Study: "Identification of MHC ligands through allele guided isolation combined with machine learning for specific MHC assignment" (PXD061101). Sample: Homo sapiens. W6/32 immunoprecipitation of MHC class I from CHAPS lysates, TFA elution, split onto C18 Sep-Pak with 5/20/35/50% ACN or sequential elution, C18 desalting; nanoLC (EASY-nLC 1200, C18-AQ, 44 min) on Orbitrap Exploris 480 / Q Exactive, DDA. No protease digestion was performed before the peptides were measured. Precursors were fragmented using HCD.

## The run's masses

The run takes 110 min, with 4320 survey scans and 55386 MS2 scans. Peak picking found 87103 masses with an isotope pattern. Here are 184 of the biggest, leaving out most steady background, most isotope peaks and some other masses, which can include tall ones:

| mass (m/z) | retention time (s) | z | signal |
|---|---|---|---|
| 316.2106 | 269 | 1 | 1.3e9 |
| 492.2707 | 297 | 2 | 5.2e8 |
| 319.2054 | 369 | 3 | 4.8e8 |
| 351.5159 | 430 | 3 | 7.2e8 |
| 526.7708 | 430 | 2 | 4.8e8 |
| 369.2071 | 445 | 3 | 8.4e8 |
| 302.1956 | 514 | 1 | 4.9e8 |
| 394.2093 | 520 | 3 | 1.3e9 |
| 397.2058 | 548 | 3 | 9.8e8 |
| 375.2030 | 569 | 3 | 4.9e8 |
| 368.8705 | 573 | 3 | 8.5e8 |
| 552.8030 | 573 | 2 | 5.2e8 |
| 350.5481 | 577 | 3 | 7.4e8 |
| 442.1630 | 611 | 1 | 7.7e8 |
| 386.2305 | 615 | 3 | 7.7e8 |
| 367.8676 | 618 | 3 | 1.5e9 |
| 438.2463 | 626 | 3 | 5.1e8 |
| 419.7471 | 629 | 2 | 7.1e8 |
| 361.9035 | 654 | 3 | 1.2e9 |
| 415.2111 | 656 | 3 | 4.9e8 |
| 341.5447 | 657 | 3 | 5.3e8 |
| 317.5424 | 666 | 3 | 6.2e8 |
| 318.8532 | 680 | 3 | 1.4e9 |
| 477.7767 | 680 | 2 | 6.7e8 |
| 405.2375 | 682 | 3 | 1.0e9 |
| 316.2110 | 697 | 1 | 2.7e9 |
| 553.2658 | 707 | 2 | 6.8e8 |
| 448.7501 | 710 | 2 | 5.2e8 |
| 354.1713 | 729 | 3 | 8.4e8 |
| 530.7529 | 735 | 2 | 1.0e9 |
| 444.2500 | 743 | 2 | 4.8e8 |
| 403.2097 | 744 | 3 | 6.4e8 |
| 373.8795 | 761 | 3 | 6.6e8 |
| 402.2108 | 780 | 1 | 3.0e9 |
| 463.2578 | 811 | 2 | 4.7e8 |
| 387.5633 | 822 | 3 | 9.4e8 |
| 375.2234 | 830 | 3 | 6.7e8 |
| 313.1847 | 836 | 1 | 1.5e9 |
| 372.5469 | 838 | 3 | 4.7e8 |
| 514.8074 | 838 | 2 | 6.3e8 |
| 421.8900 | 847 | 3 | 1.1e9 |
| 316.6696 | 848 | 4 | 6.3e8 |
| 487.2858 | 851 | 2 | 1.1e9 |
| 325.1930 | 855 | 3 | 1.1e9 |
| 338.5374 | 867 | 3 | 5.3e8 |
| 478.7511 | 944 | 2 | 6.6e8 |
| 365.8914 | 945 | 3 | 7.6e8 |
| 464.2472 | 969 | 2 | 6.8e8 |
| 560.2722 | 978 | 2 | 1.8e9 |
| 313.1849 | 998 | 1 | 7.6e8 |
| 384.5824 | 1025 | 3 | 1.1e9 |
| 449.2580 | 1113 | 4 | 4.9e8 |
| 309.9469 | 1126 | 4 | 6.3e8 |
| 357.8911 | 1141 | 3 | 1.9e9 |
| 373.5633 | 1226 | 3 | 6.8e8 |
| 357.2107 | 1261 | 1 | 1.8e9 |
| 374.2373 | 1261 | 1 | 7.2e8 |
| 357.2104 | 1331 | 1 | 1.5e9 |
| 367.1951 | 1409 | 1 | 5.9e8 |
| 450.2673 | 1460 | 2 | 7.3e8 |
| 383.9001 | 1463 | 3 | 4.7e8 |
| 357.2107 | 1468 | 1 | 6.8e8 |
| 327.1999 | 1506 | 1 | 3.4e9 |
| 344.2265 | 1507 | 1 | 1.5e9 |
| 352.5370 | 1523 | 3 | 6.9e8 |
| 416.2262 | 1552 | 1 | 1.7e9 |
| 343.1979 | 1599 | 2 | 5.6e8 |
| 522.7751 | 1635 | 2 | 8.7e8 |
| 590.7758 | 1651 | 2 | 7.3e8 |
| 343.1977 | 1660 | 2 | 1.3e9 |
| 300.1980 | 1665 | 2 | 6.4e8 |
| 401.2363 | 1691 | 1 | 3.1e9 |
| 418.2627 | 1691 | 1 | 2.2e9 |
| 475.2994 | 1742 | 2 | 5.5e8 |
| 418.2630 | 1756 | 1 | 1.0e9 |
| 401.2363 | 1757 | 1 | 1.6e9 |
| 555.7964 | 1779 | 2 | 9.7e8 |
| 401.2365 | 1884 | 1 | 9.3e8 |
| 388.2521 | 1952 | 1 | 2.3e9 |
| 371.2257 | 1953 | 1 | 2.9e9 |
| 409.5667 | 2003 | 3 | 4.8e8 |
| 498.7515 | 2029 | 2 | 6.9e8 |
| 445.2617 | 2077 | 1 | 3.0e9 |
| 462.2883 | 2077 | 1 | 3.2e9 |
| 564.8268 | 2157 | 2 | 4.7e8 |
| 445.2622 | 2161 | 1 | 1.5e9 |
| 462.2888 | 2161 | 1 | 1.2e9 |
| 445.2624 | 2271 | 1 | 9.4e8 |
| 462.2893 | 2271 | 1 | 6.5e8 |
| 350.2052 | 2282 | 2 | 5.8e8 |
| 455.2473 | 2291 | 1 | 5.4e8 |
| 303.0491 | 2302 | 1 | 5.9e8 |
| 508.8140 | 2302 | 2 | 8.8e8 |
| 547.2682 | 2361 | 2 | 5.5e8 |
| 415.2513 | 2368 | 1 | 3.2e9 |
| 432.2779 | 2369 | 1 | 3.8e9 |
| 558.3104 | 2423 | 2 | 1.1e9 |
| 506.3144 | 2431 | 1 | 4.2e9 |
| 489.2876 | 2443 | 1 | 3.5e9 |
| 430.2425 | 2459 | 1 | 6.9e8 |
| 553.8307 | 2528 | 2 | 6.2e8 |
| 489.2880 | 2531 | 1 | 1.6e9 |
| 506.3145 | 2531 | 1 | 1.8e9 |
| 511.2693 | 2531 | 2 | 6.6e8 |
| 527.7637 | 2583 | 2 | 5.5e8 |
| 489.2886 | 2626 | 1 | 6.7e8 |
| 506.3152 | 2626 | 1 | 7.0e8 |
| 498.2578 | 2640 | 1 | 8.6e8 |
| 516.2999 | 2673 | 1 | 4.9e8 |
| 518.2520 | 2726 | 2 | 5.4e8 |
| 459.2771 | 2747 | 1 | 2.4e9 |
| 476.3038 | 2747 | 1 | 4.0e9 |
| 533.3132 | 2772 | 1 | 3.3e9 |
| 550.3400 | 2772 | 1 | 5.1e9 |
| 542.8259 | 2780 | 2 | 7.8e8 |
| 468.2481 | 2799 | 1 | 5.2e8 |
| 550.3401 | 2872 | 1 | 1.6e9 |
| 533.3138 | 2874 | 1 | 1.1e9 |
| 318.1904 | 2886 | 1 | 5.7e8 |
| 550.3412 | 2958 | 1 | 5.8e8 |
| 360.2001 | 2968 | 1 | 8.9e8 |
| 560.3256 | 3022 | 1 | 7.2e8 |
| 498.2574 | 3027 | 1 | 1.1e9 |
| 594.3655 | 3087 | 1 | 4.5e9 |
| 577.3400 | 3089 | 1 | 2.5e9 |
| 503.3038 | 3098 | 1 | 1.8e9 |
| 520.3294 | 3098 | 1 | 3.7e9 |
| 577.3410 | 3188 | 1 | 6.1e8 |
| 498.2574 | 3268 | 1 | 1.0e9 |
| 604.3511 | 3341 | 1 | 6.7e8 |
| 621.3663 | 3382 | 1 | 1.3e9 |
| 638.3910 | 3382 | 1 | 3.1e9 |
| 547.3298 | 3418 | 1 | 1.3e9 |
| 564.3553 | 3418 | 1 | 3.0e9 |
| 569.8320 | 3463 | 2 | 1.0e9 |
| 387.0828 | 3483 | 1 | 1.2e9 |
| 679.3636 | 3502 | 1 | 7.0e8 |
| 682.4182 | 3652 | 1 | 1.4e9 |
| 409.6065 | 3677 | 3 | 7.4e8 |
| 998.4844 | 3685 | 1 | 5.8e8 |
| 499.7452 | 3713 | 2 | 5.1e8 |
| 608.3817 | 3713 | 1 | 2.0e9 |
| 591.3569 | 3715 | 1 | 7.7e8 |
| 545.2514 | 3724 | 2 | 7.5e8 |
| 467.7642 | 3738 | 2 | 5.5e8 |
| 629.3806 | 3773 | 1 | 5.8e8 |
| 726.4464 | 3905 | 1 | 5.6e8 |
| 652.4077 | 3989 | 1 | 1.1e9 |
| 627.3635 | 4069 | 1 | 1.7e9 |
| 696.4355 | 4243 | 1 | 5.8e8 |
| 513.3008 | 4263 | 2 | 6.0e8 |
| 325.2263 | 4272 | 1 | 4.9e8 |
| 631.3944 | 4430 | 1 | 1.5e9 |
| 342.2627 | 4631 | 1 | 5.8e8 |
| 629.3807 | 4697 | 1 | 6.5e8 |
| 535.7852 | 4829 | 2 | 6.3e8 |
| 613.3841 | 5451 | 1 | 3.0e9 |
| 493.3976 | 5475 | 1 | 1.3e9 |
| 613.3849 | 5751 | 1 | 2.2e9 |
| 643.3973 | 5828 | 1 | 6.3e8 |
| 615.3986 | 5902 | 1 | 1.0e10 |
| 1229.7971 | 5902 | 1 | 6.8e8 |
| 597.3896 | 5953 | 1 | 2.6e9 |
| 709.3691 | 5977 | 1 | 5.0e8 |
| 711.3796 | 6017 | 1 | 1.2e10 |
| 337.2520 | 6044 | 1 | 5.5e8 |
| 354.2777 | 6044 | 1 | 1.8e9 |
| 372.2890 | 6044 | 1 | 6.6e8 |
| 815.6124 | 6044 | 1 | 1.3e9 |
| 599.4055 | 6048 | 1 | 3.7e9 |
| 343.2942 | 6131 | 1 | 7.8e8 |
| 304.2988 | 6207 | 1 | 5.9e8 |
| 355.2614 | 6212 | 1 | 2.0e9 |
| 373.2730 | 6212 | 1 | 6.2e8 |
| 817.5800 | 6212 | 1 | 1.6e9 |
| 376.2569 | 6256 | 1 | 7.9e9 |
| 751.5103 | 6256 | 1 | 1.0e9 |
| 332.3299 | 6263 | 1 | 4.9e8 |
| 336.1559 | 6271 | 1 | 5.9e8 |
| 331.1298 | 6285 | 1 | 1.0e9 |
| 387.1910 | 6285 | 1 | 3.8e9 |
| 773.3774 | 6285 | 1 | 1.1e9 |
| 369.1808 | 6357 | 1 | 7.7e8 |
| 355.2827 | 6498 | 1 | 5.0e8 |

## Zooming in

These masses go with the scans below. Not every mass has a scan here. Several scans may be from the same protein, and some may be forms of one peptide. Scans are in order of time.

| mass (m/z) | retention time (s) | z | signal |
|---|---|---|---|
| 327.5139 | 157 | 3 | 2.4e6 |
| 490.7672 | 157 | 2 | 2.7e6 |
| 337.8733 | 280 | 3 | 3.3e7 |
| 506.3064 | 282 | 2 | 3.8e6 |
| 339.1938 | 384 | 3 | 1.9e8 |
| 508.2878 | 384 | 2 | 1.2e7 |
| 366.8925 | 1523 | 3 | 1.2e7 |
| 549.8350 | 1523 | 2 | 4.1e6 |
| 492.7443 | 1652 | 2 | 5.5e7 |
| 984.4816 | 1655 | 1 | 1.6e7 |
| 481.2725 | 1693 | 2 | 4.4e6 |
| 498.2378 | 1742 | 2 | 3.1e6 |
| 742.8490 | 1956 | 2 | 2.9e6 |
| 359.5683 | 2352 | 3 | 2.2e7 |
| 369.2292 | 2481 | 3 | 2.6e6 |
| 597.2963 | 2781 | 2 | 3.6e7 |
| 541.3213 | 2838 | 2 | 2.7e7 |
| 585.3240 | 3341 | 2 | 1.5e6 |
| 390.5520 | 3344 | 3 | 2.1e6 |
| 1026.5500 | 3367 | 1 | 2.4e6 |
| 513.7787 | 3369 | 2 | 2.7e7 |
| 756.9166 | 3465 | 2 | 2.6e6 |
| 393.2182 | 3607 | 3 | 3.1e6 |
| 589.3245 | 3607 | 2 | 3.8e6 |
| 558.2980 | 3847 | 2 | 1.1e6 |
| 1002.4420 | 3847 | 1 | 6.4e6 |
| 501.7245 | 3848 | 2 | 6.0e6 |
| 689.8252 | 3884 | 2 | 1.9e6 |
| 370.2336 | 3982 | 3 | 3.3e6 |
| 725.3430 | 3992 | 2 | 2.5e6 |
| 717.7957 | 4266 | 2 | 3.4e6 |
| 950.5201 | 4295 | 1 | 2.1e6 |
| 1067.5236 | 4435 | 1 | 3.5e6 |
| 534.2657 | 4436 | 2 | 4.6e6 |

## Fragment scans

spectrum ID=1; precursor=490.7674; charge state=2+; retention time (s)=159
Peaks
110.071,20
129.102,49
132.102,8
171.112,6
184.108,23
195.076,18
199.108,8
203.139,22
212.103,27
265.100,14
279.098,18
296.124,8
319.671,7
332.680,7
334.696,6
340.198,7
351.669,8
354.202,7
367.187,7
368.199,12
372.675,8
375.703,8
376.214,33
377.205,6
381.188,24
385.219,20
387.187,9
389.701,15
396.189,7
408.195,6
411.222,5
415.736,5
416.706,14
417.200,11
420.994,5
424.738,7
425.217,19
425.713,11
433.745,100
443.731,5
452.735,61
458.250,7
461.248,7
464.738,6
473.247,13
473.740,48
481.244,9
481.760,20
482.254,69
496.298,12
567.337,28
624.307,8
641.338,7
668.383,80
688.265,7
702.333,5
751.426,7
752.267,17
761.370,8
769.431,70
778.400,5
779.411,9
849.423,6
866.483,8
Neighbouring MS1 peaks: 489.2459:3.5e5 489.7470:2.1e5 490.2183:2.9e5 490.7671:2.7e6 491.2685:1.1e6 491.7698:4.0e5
Best candidate: NPTTARHAL
Confidence in the match: very strong
Source protein: UDP-N-acetylhexosamine pyrophosphorylase (UAP1, Q16222)
Peak assignments:
imm H 110.071
y1 132.102
internal PT-CO 171.112
a2 184.108
b2-NH3 195.076
internal PT 199.108
y2 203.139
b2 212.103
b3-NH3 296.124
y6++ 334.696
y3 340.198
y7-H2O++ 376.214
b7-NH3++ 381.188
y7++ 385.219
b7++ 389.701
b4-H2O 396.189
b8-NH3++ 416.706
y8-H2O++ 424.738
b8++ 425.217
y8++ 433.745
precursor-H2O++ 481.760
precursor-NH3++ 482.254
y4 496.298
y5 567.337
b6-NH3 624.307
b6 641.338
y6 668.383
y7-H2O 751.426
b7-NH3 761.370
y7 769.431
b7 778.400
y8 866.483

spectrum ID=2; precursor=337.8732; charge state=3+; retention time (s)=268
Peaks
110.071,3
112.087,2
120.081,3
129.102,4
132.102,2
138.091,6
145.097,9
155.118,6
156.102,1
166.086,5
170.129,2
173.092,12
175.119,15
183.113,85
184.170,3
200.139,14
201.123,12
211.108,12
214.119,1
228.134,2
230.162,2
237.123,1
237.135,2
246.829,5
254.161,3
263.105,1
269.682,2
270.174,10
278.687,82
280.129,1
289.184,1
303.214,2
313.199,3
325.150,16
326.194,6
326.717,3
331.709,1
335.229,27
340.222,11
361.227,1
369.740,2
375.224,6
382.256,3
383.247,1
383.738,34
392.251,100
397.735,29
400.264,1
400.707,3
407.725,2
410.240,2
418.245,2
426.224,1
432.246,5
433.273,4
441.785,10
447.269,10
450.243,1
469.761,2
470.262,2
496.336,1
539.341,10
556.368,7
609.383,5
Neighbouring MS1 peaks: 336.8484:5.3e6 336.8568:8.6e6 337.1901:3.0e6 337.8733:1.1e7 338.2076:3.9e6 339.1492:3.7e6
Best candidate: EVNIPRKR
Confidence in the match: very strong
Source protein: Protein pelota homolog (PELO, Q9BRX2)
Peak assignments:
imm R-NH3 112.087
y1 175.119
internal NI-CO 200.139
a2 201.123
b2-H2O 211.108
internal VN 214.119
internal NI 228.134
y3++ 230.162
internal PR 254.161
y4-NH3++ 270.174
y4++ 278.687
y2 303.214
b3-H2O 325.150
y5-NH3++ 326.717
y5++ 335.229
internal PRK 382.256
y6-NH3++ 383.738
y6++ 392.251
y7-NH3++ 433.273
y7++ 441.785
y4-NH3 539.341
y4 556.368

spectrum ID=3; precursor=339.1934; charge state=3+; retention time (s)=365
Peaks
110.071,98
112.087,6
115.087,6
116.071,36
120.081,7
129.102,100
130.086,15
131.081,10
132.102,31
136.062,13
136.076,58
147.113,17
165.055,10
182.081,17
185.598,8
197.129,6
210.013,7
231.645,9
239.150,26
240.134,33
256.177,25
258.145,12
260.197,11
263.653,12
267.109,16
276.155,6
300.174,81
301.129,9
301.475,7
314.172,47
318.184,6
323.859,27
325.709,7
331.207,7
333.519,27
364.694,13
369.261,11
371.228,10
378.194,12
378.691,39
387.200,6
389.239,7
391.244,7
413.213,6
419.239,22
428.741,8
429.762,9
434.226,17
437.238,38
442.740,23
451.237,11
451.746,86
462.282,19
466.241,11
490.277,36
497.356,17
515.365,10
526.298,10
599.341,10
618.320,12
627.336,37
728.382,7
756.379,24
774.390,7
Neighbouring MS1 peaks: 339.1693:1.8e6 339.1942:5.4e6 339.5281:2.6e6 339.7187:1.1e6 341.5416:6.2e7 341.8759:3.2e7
Best candidate: VRYAHEKL
Confidence in the match: very strong
Source protein: Alanine--tRNA ligase, cytoplasmic (AARS1, P49588)
Peak assignments:
imm H 110.071
imm R-NH3 112.087
b2-NH3++ 120.081
y1 132.102
imm Y 136.076
b2-NH3 239.150
internal EK-H2O 240.134
b2 256.177
internal EK 258.145
y2 260.197
y4++ 263.653
internal HE 267.109
b5++ 314.172
precursor-NH3+++ 333.519
y3-H2O 371.228
b6++ 378.691
y3 389.239
a3 391.244
b3 419.239
b7-NH3++ 434.226
b7++ 442.740
a4 462.282
internal AHEK 466.241
b4 490.277
y4 526.298
a5 599.341
b5 627.336
a6 728.382
b6 756.379

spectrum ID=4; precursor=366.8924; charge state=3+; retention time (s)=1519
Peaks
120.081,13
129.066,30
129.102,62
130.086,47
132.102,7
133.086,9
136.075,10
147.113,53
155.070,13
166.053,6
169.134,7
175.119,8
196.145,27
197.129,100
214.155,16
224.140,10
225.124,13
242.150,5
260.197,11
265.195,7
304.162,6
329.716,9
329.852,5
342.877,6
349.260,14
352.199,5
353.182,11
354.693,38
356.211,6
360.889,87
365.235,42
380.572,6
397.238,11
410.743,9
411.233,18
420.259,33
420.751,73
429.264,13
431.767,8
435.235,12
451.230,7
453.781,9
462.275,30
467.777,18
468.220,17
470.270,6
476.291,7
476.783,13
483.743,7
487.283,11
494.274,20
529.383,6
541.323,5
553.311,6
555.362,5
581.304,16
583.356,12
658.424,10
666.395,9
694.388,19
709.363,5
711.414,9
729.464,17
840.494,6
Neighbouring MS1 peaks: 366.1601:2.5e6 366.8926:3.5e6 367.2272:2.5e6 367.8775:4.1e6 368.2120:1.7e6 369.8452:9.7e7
Best candidate: QIQAERILK
Confidence in the match: very strong
Source protein: UDP-N-acetylhexosamine pyrophosphorylase (UAP1, Q16222)
Peak assignments:
y1-H2O 129.102
y1-NH3 130.086
y1 147.113
a2 214.155
b2-H2O 224.140
b2-NH3 225.124
b2 242.150
y2 260.197
y4++ 265.195
y5++ 329.716
b3-H2O 352.199
b3-NH3 353.182
b6-H2O++ 354.693
precursor-H2O+++ 360.889
y6++ 365.235
b7-H2O++ 411.233
y7-H2O++ 420.259
y7-NH3++ 420.751
y7++ 429.264
b8-H2O++ 467.777
internal AERI 470.270
b8++ 476.783
y4 529.383
y5 658.424
b6-NH3 709.363
y6 729.464
y7-NH3 840.494

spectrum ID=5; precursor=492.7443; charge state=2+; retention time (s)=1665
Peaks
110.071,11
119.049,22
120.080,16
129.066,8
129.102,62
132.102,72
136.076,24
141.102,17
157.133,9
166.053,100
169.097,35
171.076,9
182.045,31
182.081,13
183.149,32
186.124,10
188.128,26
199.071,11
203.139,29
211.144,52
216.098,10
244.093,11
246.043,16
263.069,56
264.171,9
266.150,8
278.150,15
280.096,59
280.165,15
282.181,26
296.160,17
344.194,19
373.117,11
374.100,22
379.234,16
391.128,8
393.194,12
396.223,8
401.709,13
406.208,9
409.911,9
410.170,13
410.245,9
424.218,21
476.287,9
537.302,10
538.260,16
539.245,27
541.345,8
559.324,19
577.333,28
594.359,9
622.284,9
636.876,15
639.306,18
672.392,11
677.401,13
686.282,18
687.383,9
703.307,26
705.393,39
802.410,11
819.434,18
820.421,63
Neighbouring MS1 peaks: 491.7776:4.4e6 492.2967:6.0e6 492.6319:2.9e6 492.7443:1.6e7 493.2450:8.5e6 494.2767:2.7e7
Best candidate: LPAPPTQNM[Oxidation]
Confidence in the match: very strong
Source protein: Calcium-responsive transactivator (SS18L1, O75177) (or a close relative)
Peak assignments:
y1 166.053
a2 183.149
b2 211.144
y2-CH4SO 216.098
y2-NH3 263.069
b3-H2O 264.171
internal PAP 266.150
internal PPT-H2O 278.150
y2 280.096
b3 282.181
internal PPT 296.160
b4 379.234
y3-NH3 391.128
internal PPTQ 424.218
b5 476.287
internal PPTQN 538.260
b6-H2O 559.324
b6 577.333
y6-CH4SO 639.306
a7 677.401
y6-NH3 686.282
b7-H2O 687.383
y6 703.307
b7 705.393
b8-NH3 802.410
b8 819.434

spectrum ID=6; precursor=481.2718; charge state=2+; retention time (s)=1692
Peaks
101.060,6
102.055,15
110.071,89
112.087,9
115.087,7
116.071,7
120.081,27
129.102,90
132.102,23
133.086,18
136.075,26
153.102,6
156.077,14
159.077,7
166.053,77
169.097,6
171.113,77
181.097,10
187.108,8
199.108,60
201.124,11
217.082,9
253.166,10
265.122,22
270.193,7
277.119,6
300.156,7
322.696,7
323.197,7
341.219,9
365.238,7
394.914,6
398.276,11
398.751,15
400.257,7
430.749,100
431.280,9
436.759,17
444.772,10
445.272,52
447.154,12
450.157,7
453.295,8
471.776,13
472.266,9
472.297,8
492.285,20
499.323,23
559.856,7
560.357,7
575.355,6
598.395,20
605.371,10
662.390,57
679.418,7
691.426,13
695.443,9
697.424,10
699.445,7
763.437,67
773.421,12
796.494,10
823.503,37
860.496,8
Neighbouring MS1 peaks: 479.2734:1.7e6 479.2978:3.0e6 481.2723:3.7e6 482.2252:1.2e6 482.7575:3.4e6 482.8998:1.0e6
Best candidate: TPTGIKVVM[Oxidation]
Confidence in the match: very strong
Source protein: Trafficking protein particle complex subunit 1 (TRAPPC1, Q9Y5R8)
Peak assignments:
y1-CH4SO 102.055
internal TG 159.077
y1 166.053
a2 171.113
b2-H2O 181.097
b2 199.108
y2-CH4SO 201.124
y2 265.122
b3 300.156
internal GIKV 398.276
b8++ 398.751
internal TGIK 400.257
y8++ 430.749
precursor-H2O++ 472.266
y4 492.285
y6-CH4SO 598.395
y5 605.371
y6 662.390
b7-H2O 679.418
b7 697.424
y7-CH4SO 699.445
y7 763.437
b8 796.494
y8 860.496

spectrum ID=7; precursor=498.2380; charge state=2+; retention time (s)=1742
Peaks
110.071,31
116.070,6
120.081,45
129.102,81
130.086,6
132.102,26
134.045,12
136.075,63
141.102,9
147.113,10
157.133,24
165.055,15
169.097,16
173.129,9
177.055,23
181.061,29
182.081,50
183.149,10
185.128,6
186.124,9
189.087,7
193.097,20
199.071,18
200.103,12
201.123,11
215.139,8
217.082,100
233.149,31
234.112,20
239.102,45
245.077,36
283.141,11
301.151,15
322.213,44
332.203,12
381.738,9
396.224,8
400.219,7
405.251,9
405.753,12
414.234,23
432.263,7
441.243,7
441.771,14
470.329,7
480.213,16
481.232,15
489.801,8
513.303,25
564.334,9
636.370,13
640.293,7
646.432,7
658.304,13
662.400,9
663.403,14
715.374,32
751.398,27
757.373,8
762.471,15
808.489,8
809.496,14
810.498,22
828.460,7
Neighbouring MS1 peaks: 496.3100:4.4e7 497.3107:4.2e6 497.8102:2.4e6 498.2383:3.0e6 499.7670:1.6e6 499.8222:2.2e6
Best candidate: DEDGKIVGY
Confidence in the match: very strong
Source protein: N-alpha-acetyltransferase 11 (NAA11, Q9BSU3)
Peak assignments:
imm Y 136.075
y1 182.081
a2 217.082
y2 239.102
b2 245.077
internal DGK 301.151
internal DGKI 414.234
y6 636.370
b6-H2O 640.293
b6 658.304
y7 751.398
b7 757.373

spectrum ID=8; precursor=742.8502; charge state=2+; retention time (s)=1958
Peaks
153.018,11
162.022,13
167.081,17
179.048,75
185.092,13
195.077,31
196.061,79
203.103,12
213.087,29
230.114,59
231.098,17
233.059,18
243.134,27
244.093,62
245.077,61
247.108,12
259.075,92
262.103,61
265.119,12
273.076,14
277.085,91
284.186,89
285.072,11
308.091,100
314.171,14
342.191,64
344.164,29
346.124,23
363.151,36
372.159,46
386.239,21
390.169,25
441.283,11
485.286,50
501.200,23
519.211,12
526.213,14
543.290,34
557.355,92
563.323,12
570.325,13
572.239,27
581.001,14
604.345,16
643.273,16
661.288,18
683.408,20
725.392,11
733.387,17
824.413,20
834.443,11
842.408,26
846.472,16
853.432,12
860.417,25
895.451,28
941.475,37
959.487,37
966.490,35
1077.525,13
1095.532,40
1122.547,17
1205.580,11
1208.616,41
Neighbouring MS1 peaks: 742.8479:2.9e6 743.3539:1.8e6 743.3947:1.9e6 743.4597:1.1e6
Best candidate: EM[Oxidation]IEAAKAVYTQD
Confidence in the match: very strong
Source protein: Alanine--tRNA ligase, cytoplasmic (AARS1, P49588)
Peak assignments:
b2-CH4SO 213.087
internal TQ 230.114
internal IE 243.134
y2-H2O 244.093
y2-NH3 245.077
internal YT-H2O 247.108
b2-H2O 259.075
y2 262.103
internal YT 265.119
b2 277.085
internal IEA 314.171
y3-NH3 346.124
y3 363.151
b3-H2O 372.159
b3 390.169
b4-H2O 501.200
b4 519.211
y4 526.213
b5-H2O 572.239
b6-H2O 643.273
b6 661.288
y7 824.413
b8-H2O 842.408
b8 860.417
y8 895.451
b9-H2O 941.475
b9 959.487
y9 966.490
y10-H2O 1077.525
y10 1095.532
b10 1122.547
b11-H2O 1205.580
y11 1208.616

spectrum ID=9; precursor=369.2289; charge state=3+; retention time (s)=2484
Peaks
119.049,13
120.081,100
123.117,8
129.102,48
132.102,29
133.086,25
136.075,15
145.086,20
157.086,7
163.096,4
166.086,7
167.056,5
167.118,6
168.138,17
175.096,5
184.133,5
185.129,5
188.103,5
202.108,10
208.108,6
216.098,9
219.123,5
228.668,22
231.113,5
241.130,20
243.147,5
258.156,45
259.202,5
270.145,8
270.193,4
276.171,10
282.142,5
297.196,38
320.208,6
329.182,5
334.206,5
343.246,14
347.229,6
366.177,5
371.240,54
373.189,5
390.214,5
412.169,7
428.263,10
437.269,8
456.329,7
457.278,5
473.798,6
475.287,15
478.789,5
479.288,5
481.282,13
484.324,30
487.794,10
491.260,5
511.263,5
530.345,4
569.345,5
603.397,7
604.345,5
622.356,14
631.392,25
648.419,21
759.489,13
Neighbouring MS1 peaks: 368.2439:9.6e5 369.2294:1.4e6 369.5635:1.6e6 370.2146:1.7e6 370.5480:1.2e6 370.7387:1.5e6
Best candidate: TRILFKNTL
Confidence in the match: very strong
Source protein: Sorting nexin-14 (SNX14, Q9Y5W7)
Peak assignments:
imm F 120.081
y1 132.102
internal NT-CO 188.103
internal NT 216.098
b2-NH3 241.130
internal KN 243.147
b2 258.156
internal RI 270.193
internal FK 276.171
y3-H2O 329.182
a3 343.246
b3 371.240
internal FKN 390.214
b7-H2O++ 428.263
b7++ 437.269
a4 456.329
y4-H2O 457.278
y4 475.287
b8-H2O++ 478.789
b8-H2O++ 13C 479.288
b4 484.324
b8++ 487.794
internal FKNT 491.260
internal RILF 530.345
a5 603.397
y5-H2O 604.345
y5 622.356
b5 631.392
b6 759.489

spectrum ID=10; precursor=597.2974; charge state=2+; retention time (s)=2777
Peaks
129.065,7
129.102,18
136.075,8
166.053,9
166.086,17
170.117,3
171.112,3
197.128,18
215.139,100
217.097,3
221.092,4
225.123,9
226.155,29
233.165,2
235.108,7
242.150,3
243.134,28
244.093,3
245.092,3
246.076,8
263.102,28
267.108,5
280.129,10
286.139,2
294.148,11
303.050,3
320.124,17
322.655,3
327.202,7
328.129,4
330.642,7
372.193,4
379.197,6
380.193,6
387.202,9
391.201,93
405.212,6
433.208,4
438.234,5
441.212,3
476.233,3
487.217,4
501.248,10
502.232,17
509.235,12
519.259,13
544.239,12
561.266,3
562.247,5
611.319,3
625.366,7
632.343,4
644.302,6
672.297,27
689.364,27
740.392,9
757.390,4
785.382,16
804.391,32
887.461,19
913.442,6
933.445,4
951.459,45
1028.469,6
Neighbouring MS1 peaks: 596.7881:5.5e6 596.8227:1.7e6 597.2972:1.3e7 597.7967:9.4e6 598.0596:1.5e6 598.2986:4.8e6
Best candidate: EIFDGIQPKM[Oxidation]
Confidence in the match: very strong
Source protein: Exportin-2 (CSE1L, P55060)
Peak assignments:
y1 166.053
internal GI 171.112
a2 215.139
b2-H2O 225.123
internal PK 226.155
internal FD-CO 235.108
internal IQ 242.150
b2 243.134
internal FD 263.102
internal DGI 286.139
y2 294.148
internal FDG 320.124
y3-CH4SO 327.202
b3-H2O 372.193
y3 391.201
internal IFDG 433.208
y8++ 476.233
b4-H2O 487.217
y4-H2O 501.248
y4-NH3 502.232
y4 519.259
b5-H2O 544.239
b5 562.247
y6-CH4SO 625.366
y5 632.343
y6 689.364
y7-CH4SO 740.392
b7-H2O 785.382
y7 804.391
y8-CH4SO 887.461
y8-H2O 933.445
y8 951.459

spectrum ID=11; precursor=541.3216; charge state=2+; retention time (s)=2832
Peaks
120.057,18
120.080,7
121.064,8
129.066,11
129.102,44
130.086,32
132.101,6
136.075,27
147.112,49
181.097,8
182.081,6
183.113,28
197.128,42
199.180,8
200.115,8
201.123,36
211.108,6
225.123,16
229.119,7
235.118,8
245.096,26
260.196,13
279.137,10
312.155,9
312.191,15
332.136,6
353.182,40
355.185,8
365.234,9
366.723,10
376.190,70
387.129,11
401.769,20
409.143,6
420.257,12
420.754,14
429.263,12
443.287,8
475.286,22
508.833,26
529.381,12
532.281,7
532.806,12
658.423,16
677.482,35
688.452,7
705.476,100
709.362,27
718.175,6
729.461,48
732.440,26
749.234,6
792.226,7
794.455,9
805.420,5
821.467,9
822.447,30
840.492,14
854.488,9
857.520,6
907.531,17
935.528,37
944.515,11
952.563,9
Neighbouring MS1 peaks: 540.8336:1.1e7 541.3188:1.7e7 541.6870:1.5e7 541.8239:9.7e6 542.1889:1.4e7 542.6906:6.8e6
Relative to scan 4, the neutral mass is about 17.03 Da lighter. Recurring here: that scan's y1, y2, y4, y5, y6, y6++ and y7++. Moved by the same mass: scan 4's b2 to 225.123.
Best candidate: [Gln->pyro-Glu]-QIQAERILK
Confidence in the match: very strong
Source protein: UDP-N-acetylhexosamine pyrophosphorylase (UAP1, Q16222)
Peak assignments:
y1-H2O 129.102
y1-NH3 130.086
y1 147.112
a2 197.128
b2 225.123
y2 260.196
b3 353.182
b6++ 355.185
y6++ 365.234
y7-H2O++ 420.257
y7-NH3++ 420.754
y7++ 429.263
y4 529.381
precursor-NH3++ 532.806
y5 658.423
b6 709.362
y6 729.461
a7 794.455
b7-NH3 805.420
b7 822.447
y7-NH3 840.492
y7 857.520
a8 907.531
b8 935.528

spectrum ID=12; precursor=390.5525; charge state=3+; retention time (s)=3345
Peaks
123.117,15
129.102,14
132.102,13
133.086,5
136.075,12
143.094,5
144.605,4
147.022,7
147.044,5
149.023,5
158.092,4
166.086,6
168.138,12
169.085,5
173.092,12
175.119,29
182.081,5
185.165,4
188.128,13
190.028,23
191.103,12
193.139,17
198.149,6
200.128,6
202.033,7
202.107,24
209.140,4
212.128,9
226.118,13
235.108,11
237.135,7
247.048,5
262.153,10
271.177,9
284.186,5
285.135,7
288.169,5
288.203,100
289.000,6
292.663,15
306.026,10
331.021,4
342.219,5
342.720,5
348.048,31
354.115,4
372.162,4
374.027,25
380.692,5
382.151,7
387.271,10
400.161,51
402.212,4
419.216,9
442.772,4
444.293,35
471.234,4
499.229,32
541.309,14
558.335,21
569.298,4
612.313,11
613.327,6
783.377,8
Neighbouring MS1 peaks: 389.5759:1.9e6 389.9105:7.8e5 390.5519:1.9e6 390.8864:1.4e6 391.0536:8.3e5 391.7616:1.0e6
Best candidate: DFHVINGVLR
Confidence in the match: very strong
Source protein: Exportin-2 (CSE1L, P55060)
Peak assignments:
y2++ 144.605
y1-NH3 158.092
y1 175.119
internal HV-CO 209.140
a2 235.108
internal HV 237.135
y2-NH3 271.177
internal FH 285.135
y2 288.203
a3 372.162
b3-H2O 382.151
y3 387.271
b3 400.161
y4 444.293
a4 471.234
b4 499.229
y5-NH3 541.309
y5 558.335
b5 612.313
b7 783.377

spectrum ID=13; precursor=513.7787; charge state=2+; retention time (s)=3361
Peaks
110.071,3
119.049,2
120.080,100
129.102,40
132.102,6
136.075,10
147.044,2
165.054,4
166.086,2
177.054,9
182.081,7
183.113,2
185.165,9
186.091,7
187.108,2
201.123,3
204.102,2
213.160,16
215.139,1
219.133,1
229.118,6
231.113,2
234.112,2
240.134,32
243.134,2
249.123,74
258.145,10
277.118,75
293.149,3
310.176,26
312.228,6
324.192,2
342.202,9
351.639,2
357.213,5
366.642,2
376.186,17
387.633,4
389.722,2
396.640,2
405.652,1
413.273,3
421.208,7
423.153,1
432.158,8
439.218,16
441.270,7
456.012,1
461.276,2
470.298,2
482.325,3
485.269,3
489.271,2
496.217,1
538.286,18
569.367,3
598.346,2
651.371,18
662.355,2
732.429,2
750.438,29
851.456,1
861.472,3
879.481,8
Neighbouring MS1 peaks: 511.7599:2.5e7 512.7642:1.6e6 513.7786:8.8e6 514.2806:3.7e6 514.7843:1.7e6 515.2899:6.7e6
Best candidate: FEVLVEKY
Confidence in the match: very strong
Source protein: SRSF protein kinase 1 (SRPK1, Q96SB4)
Peak assignments:
imm F 120.080
imm Y 136.075
y1 182.081
internal VL-CO 185.165
internal EV-CO 201.123
internal VL 213.160
internal EV 229.118
internal EK-H2O 240.134
a2 249.123
internal EK 258.145
b2 277.118
y2-NH3 293.149
y2 310.176
internal VLV 312.228
internal EVL-H2O 324.192
internal EVL 342.202
internal VEK 357.213
b3 376.186
y3-H2O 421.208
y3 439.218
internal EVLV 441.270
a4 461.276
internal LVEK 470.298
b4 489.271
y4 538.286
y5 651.371
y6-H2O 732.429
y6 750.438
y7-H2O 861.472
y7 879.481

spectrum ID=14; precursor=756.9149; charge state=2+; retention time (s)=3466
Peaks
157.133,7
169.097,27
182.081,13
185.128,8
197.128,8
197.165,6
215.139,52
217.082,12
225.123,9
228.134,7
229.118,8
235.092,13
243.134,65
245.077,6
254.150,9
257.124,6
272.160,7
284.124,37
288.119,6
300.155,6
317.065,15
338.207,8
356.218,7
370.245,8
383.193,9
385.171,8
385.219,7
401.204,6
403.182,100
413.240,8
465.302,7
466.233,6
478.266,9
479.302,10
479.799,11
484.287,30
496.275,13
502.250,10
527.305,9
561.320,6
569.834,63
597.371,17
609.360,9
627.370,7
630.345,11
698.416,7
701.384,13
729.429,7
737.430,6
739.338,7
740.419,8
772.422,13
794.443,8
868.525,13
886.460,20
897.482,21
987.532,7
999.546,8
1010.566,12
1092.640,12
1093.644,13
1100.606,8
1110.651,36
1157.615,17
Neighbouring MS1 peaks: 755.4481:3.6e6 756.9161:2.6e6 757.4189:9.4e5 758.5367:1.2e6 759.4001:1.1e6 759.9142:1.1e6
Best candidate: ELIGTLNAAKVPADT
Confidence in the match: very strong
Source protein: Triosephosphate isomerase (TPI1, P60174)
Peak assignments:
internal PA 169.097
internal VP 197.128
a2 215.139
y2-H2O 217.082
b2-H2O 225.123
internal LN 228.134
y2 235.092
b2 243.134
internal IGT-H2O 254.150
internal NAA 257.124
internal IGT 272.160
internal PAD 284.124
y3-H2O 288.119
b3-H2O 338.207
b3 356.218
internal AAKV 370.245
internal VPAD 383.193
y4-H2O 385.171
internal NAAK 385.219
y4 403.182
b4 413.240
b5-H2O 496.275
y5 502.250
b6-H2O 609.360
b6 627.370
y6 630.345
y7 701.384
y8 772.422
b8-H2O 794.443
y9 886.460
y10 999.546
b11-H2O 1092.640
b11-H2O 13C 1093.644
b11 1110.651
y12 1157.615

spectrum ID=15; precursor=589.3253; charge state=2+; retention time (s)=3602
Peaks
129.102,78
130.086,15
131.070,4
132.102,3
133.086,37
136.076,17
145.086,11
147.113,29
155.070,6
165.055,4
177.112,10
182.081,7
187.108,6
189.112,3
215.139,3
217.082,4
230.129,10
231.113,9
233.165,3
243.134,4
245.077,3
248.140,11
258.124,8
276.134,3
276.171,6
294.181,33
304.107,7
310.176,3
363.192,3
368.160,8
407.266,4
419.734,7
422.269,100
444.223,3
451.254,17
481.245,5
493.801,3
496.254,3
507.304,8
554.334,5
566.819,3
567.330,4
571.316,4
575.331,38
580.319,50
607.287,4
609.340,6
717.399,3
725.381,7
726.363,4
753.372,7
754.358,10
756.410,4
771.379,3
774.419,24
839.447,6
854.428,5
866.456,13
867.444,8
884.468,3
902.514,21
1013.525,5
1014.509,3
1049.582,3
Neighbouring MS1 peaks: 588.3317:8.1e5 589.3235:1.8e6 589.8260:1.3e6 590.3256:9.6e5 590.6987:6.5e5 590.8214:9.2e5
Best candidate: QFKGYFIFK
Confidence in the match: very strong
Source protein: Serine/threonine-protein phosphatase 4 regulatory subunit 2 (PPP4R2, Q9NY27)
Peak assignments:
y1-H2O 129.102
y1-NH3 130.086
imm Y 136.076
y1 147.113
a2 248.140
b2-H2O 258.124
b2 276.134
y2-H2O 276.171
y2 294.181
internal GYF 368.160
y3 407.266
b4-NH3 444.223
internal GYFI 481.245
internal FKGY 496.254
y4 554.334
precursor-H2O++ 580.319
b5-NH3 607.287
y5 717.399
b6-H2O 753.372
b6-NH3 754.358
b6 771.379
y6 774.419
b7-H2O 866.456
b7-NH3 867.444
b7 884.468
y7 902.514
b8-H2O 1013.525
b8-NH3 1014.509
y8 1049.582

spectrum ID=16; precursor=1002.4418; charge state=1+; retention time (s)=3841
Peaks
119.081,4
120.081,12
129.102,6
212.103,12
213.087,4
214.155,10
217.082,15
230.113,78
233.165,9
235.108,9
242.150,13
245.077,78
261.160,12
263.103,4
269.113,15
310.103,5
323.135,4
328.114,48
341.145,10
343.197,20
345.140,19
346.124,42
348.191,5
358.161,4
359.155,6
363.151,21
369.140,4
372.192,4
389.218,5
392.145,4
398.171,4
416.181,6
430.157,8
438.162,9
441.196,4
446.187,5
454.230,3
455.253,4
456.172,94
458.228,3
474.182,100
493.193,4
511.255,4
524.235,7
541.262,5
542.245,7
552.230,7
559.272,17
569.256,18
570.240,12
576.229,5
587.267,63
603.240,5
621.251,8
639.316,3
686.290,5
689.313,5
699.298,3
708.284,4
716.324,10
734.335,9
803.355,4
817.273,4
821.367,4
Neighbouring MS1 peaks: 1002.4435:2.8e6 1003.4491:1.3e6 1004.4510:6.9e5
Best candidate: DETQIFSY
Confidence in the match: very strong
Source protein: MKI67 FHA domain-interacting nucleolar phosphoprotein (NIFK, Q9BYG3)
Peak assignments:
imm F 120.081
internal TQ-H2O 212.103
internal QI-CO 214.155
a2 217.082
internal TQ 230.113
internal IF-CO 233.165
internal FS 235.108
internal QI 242.150
b2 245.077
internal IF 261.160
y2 269.113
internal ETQ-H2O 341.145
internal TQI 343.197
b3 346.124
internal IFS 348.191
internal ETQ 359.155
internal QIF 389.218
y3-H2O 398.171
y3 416.181
a4 446.187
b4-H2O 456.172
b4 474.182
y4-H2O 511.255
a5 559.272
b5-H2O 569.256
b5-NH3 570.240
b5 587.267
y5-H2O 639.316
b6-H2O 716.324
b6 734.335
b7-H2O 803.355
b7 821.367

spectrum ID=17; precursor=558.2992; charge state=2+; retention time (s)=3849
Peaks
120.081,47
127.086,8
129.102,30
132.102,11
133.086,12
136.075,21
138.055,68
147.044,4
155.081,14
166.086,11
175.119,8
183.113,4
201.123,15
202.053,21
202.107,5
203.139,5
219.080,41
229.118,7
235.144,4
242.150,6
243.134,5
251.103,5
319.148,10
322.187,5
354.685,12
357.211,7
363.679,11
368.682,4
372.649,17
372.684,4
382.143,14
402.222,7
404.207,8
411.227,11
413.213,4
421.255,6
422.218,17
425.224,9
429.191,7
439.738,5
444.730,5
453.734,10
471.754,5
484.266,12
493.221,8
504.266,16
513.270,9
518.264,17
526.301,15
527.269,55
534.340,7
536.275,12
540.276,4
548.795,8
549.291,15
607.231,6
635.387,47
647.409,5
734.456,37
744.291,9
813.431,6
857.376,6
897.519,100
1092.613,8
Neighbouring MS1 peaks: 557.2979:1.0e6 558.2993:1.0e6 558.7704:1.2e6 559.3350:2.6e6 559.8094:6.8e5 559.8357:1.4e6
Best candidate: AM[Oxidation]YVTLVFR
Confidence in the match: very strong
Source protein: Phospholipid phosphatase-related protein type 2 (PLPPR2, Q96GM1)
Peak assignments:
imm F 120.081
imm Y 136.075
b2-CH4SO 155.081
y1 175.119
b2 219.080
y2 322.187
b3 382.143
y3 421.255
b5-CH4SO 518.264
precursor-CH4SO++ 526.301
y4 534.340
precursor-H2O++ 549.291
y5 635.387
y6 734.456
y7 897.519

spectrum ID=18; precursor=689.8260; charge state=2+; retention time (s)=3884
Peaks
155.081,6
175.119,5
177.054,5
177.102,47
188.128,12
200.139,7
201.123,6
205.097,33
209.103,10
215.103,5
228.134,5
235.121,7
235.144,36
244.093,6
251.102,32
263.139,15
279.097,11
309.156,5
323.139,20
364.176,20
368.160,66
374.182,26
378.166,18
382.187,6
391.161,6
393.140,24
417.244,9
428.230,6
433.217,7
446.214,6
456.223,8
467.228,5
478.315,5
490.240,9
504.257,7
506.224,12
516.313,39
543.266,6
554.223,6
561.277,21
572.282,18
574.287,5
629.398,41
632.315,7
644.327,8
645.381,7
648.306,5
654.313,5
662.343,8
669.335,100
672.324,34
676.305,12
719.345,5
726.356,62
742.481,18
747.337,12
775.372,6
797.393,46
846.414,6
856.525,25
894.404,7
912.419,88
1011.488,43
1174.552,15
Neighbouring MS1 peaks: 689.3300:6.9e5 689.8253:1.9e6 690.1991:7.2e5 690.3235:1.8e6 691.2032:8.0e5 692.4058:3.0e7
Best candidate: GFYVDAGPPTHAF
Confidence in the match: very strong
Source protein: E3 ubiquitin-protein ligase pellino homolog 1 (PELI1, Q96FA3) (or a close relative)
Peak assignments:
internal GP 155.081
a2 177.102
b2 205.097
internal HA 209.103
internal VD 215.103
internal YV-CO 235.144
internal DAG 244.093
internal YV 263.139
b3 368.160
y3 374.182
internal YVD 378.166
internal PPTH 433.217
b4 467.228
internal PPTHA 504.257
y5 572.282
y6 669.335
y7 726.356
y8 797.393
y9-H2O 894.404
y9 912.419
y10 1011.488
y11 1174.552

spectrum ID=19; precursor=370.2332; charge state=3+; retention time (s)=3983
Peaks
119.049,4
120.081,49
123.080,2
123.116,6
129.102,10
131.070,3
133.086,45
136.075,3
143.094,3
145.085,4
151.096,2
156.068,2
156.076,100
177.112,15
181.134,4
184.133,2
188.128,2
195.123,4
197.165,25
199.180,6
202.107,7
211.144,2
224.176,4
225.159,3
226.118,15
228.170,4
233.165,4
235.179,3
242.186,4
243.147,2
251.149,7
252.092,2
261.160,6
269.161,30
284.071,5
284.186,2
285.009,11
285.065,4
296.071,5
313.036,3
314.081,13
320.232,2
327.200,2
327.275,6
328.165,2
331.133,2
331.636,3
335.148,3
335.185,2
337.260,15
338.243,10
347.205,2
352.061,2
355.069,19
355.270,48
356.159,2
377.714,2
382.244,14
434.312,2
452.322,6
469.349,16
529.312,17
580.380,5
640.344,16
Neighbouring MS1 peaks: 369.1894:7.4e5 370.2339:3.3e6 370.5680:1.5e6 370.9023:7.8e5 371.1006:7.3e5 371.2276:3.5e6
Best candidate: KLLPQFLLH
Confidence in the match: very strong
Source protein: Carnosine N-methyltransferase (CARNMT1, Q8N4J0)
Peak assignments:
imm F 120.081
y1 156.076
internal LP 211.144
b2-H2O 224.176
b2-NH3 225.159
internal PQ 226.118
internal FL-CO 233.165
b2 242.186
y2-H2O 251.149
internal FL 261.160
y2 269.161
a3 327.275
b3-H2O 337.260
b3-NH3 338.243
b3 355.270
y6++ 377.714
y3 382.244
b4-H2O 434.312
b4 452.322
y4 529.312
b5 580.380
y5-NH3 640.344

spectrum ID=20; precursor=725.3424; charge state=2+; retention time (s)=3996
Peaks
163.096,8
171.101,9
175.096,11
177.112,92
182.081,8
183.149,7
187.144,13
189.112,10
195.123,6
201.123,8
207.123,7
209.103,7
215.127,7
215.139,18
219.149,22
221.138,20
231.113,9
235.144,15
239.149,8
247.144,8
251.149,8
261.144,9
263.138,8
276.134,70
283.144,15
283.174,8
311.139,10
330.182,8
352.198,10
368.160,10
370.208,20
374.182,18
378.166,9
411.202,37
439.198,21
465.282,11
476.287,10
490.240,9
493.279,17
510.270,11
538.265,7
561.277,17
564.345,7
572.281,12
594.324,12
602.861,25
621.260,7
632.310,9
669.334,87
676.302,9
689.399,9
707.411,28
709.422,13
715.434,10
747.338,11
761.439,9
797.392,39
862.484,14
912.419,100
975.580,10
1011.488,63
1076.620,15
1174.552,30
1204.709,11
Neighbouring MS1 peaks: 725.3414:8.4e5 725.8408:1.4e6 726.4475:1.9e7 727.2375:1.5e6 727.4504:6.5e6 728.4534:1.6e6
Relative to scan 18, the neutral mass is about 71.03 Da heavier. The peaks in common include that scan's y3, y5, y6, y8, y9, y10 and y11. Moved by the same mass: scan 18's b2 to 276.134 (b3 here), b3 to 439.198 (b4 here), b4 to 538.265 (b5 here).
Best candidate: AGFYVDAGPPTHAF
Confidence in the match: very strong
Source protein: E3 ubiquitin-protein ligase pellino homolog 1 (PELI1, Q96FA3) (or a close relative)
Peak assignments:
b3 276.134
internal GFY 368.160
y3 374.182
internal YVD 378.166
a4 411.202
b4 439.198
a5 510.270
b5 538.265
y5 572.281
y6 669.334
y8 797.392
y9 912.419
y10 1011.488
y11 1174.552

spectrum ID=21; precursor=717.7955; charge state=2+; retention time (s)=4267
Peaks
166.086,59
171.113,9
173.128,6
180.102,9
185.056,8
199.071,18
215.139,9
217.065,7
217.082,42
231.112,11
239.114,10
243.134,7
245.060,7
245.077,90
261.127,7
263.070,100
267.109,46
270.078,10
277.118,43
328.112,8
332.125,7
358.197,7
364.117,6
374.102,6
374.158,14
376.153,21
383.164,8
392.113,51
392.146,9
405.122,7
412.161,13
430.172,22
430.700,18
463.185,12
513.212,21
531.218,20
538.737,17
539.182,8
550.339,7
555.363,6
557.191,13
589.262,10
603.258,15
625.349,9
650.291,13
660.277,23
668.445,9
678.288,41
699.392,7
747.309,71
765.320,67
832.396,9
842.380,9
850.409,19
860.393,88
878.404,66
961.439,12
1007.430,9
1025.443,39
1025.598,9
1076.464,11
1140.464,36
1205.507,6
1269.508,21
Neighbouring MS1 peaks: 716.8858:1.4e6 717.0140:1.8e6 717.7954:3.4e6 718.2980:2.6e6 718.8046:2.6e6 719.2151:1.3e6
Best candidate: HEYTFSIM[Oxidation]DEF
Confidence in the match: very strong
Source protein: Protein Churchill (CHURC1, Q8WUH1)
Peak assignments:
y1 166.086
internal DE-CO 217.082
a2 239.114
internal DE 245.077
internal IM[Oxidation] 261.127
internal M[Oxidation]D 263.070
b2 267.109
y2-H2O 277.118
internal M[Oxidation]DE-H2O 374.102
b6-H2O++ 374.158
internal IM[Oxidation]D 376.153
b6++ 383.164
internal M[Oxidation]DE 392.113
y3-H2O 392.146
b3-H2O 412.161
b3 430.172
b7-H2O++ 430.700
internal SIM[Oxidation]D 463.185
b4-H2O 513.212
b4 531.218
y4-H2O 539.182
y4 557.191
a5 650.291
b5-H2O 660.277
b5 678.288
b6-H2O 747.309
b6 765.320
a7 850.409
b7-H2O 860.393
b7 878.404
b8-CH4SO 961.439
b8-H2O 1007.430
b8 1025.443
b9-CH4SO 1076.464
b9 1140.464
b10-CH4SO 1205.507
b10 1269.508

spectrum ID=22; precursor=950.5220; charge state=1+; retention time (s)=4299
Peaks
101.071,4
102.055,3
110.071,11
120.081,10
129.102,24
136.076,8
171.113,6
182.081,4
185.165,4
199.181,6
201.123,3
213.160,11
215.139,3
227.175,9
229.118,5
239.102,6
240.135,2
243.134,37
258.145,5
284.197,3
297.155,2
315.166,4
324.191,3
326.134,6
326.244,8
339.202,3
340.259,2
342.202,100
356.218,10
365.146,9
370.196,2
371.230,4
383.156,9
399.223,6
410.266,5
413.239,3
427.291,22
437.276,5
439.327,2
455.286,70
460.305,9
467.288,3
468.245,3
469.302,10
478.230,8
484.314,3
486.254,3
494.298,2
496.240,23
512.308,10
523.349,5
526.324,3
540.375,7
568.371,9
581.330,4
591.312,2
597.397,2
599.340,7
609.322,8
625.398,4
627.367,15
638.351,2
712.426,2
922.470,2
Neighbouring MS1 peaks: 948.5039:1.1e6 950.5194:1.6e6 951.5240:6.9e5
Best candidate: LEVLIGSGY
Confidence in the match: very strong
Source protein: SRSF protein kinase 1 (SRPK1, Q96SB4)
Peak assignments:
imm E 102.055
imm Y 136.076
internal IG 171.113
y1 182.081
internal VL-CO 185.165
internal LI-CO 199.181
internal EV-CO 201.123
internal VL 213.160
a2 215.139
internal LI 227.175
internal EV 229.118
y2 239.102
internal IGS-H2O 240.135
b2 243.134
internal IGS 258.145
internal LIG 284.197
internal IGSG 315.166
y3 326.134
internal VLI 326.244
b3 342.202
y4-H2O 365.146
internal LIGS 371.230
y4 383.156
a4 427.291
b4-H2O 437.276
b4 455.286
y5-H2O 478.230
y5 496.240
a5 540.375
b5 568.371
y6-H2O 591.312
a6 597.397
y6 609.322
b6 625.398
b7 712.426

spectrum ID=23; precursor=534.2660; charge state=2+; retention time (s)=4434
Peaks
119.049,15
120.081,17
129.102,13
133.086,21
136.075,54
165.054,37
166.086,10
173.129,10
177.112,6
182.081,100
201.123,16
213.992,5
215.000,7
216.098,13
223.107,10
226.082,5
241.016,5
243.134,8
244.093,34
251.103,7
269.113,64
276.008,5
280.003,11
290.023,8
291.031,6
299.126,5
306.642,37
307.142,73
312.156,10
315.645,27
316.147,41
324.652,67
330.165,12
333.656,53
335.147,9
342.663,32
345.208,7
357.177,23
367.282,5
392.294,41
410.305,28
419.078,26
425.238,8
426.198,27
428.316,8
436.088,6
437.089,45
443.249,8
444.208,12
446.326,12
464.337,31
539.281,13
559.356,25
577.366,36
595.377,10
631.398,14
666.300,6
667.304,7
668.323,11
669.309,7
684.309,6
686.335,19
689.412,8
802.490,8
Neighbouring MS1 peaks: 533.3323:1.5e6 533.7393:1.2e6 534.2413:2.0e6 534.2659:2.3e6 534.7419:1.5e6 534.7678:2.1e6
Best candidate: NELSIELSY
Confidence in the match: very strong
Source protein: Carnosine N-methyltransferase (CARNMT1, Q8N4J0)
Peak assignments:
imm Y 136.075
y1 182.081
a2 216.098
b2-H2O 226.082
b2 244.093
y2-H2O 251.103
y2 269.113
internal ELS-H2O 312.156
internal ELS 330.165
b3 357.177
b4-H2O 426.198
internal ELSI 443.249
b4 444.208
b5-H2O 539.281
b6-H2O 668.323
b6-NH3 669.309
b6 686.335

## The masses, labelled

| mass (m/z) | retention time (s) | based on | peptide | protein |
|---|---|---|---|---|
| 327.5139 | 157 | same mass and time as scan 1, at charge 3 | NPTTARHAL | UAP1 |
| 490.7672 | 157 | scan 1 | NPTTARHAL | UAP1 |
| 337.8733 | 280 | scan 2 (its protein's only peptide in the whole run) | EVNIPRKR | PELO (rests on one peptide) |
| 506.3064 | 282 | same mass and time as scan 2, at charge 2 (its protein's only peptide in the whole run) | EVNIPRKR | PELO (rests on one peptide) |
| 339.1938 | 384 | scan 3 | VRYAHEKL | AARS1 |
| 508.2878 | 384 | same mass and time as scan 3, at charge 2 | VRYAHEKL | AARS1 |
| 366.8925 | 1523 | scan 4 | QIQAERILK | UAP1 |
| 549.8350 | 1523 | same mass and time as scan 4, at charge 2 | QIQAERILK | UAP1 |
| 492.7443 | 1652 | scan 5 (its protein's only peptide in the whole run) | LPAPPTQNM[Oxidation] | SS18L1 (or a close relative) (rests on one peptide) |
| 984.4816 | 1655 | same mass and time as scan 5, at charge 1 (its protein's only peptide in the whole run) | LPAPPTQNM[Oxidation] | SS18L1 (or a close relative) (rests on one peptide) |
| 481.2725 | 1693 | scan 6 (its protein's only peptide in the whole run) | TPTGIKVVM[Oxidation] | TRAPPC1 (rests on one peptide) |
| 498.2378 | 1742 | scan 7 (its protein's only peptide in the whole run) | DEDGKIVGY | NAA11 (rests on one peptide) |
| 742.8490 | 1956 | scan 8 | EM[Oxidation]IEAAKAVYTQD | AARS1 |
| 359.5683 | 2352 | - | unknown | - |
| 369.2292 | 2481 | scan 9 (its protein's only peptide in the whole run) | TRILFKNTL | SNX14 (rests on one peptide) |
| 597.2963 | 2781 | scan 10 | EIFDGIQPKM[Oxidation] | CSE1L |
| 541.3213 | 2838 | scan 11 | [Gln->pyro-Glu]-QIQAERILK | UAP1 |
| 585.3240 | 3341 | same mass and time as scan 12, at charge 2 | DFHVINGVLR | CSE1L |
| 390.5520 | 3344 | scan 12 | DFHVINGVLR | CSE1L |
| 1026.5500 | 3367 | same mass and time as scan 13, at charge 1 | FEVLVEKY | SRPK1 |
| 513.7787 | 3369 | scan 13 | FEVLVEKY | SRPK1 |
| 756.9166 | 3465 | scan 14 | ELIGTLNAAKVPADT | TPI1 |
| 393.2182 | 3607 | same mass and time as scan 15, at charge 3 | QFKGYFIFK | PPP4R2 |
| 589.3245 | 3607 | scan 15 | QFKGYFIFK | PPP4R2 |
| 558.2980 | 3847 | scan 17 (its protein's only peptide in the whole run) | AM[Oxidation]YVTLVFR | PLPPR2 (rests on one peptide) |
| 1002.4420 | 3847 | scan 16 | DETQIFSY | NIFK |
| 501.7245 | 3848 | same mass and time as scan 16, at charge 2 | DETQIFSY | NIFK |
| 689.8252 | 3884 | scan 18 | GFYVDAGPPTHAF | PELI1 (or a close relative) |
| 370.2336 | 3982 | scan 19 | KLLPQFLLH | CARNMT1 |
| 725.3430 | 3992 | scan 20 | AGFYVDAGPPTHAF | PELI1 (or a close relative) |
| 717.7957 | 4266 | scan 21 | HEYTFSIM[Oxidation]DEF | CHURC1 |
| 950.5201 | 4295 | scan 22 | LEVLIGSGY | SRPK1 |
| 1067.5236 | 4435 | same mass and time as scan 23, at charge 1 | NELSIELSY | CARNMT1 |
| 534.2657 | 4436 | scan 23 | NELSIELSY | CARNMT1 |

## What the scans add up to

- Scans 1, 4 and 11: 2 peptides of UDP-N-acetylhexosamine pyrophosphorylase (UAP1, Q16222). These scans cover residues 137-145 and 417-425 of its 522 residues.
- Scans 3 and 8: 2 peptides of Alanine--tRNA ligase, cytoplasmic (AARS1, P49588). These scans cover residues 332-339 and 658-670 of its 968 residues.
- Scans 10 and 12: 2 peptides of Exportin-2 (CSE1L, P55060). These scans cover residues 142-151 and 808-817 of its 971 residues.
- Scans 13 and 22: 2 peptides of SRSF protein kinase 1 (SRPK1, Q96SB4). These scans cover residues 520-528 and 609-616 of its 655 residues.
- Scans 18 and 20: 2 peptides of E3 ubiquitin-protein ligase pellino homolog 1 (PELI1, Q96FA3). These scans cover residues 351-364 of its 418 residues. Each could also come from a close relative.
- Scans 19 and 23: 2 peptides of Carnosine N-methyltransferase (CARNMT1, Q8N4J0). These scans cover residues 100-108 and 353-361 of its 409 residues.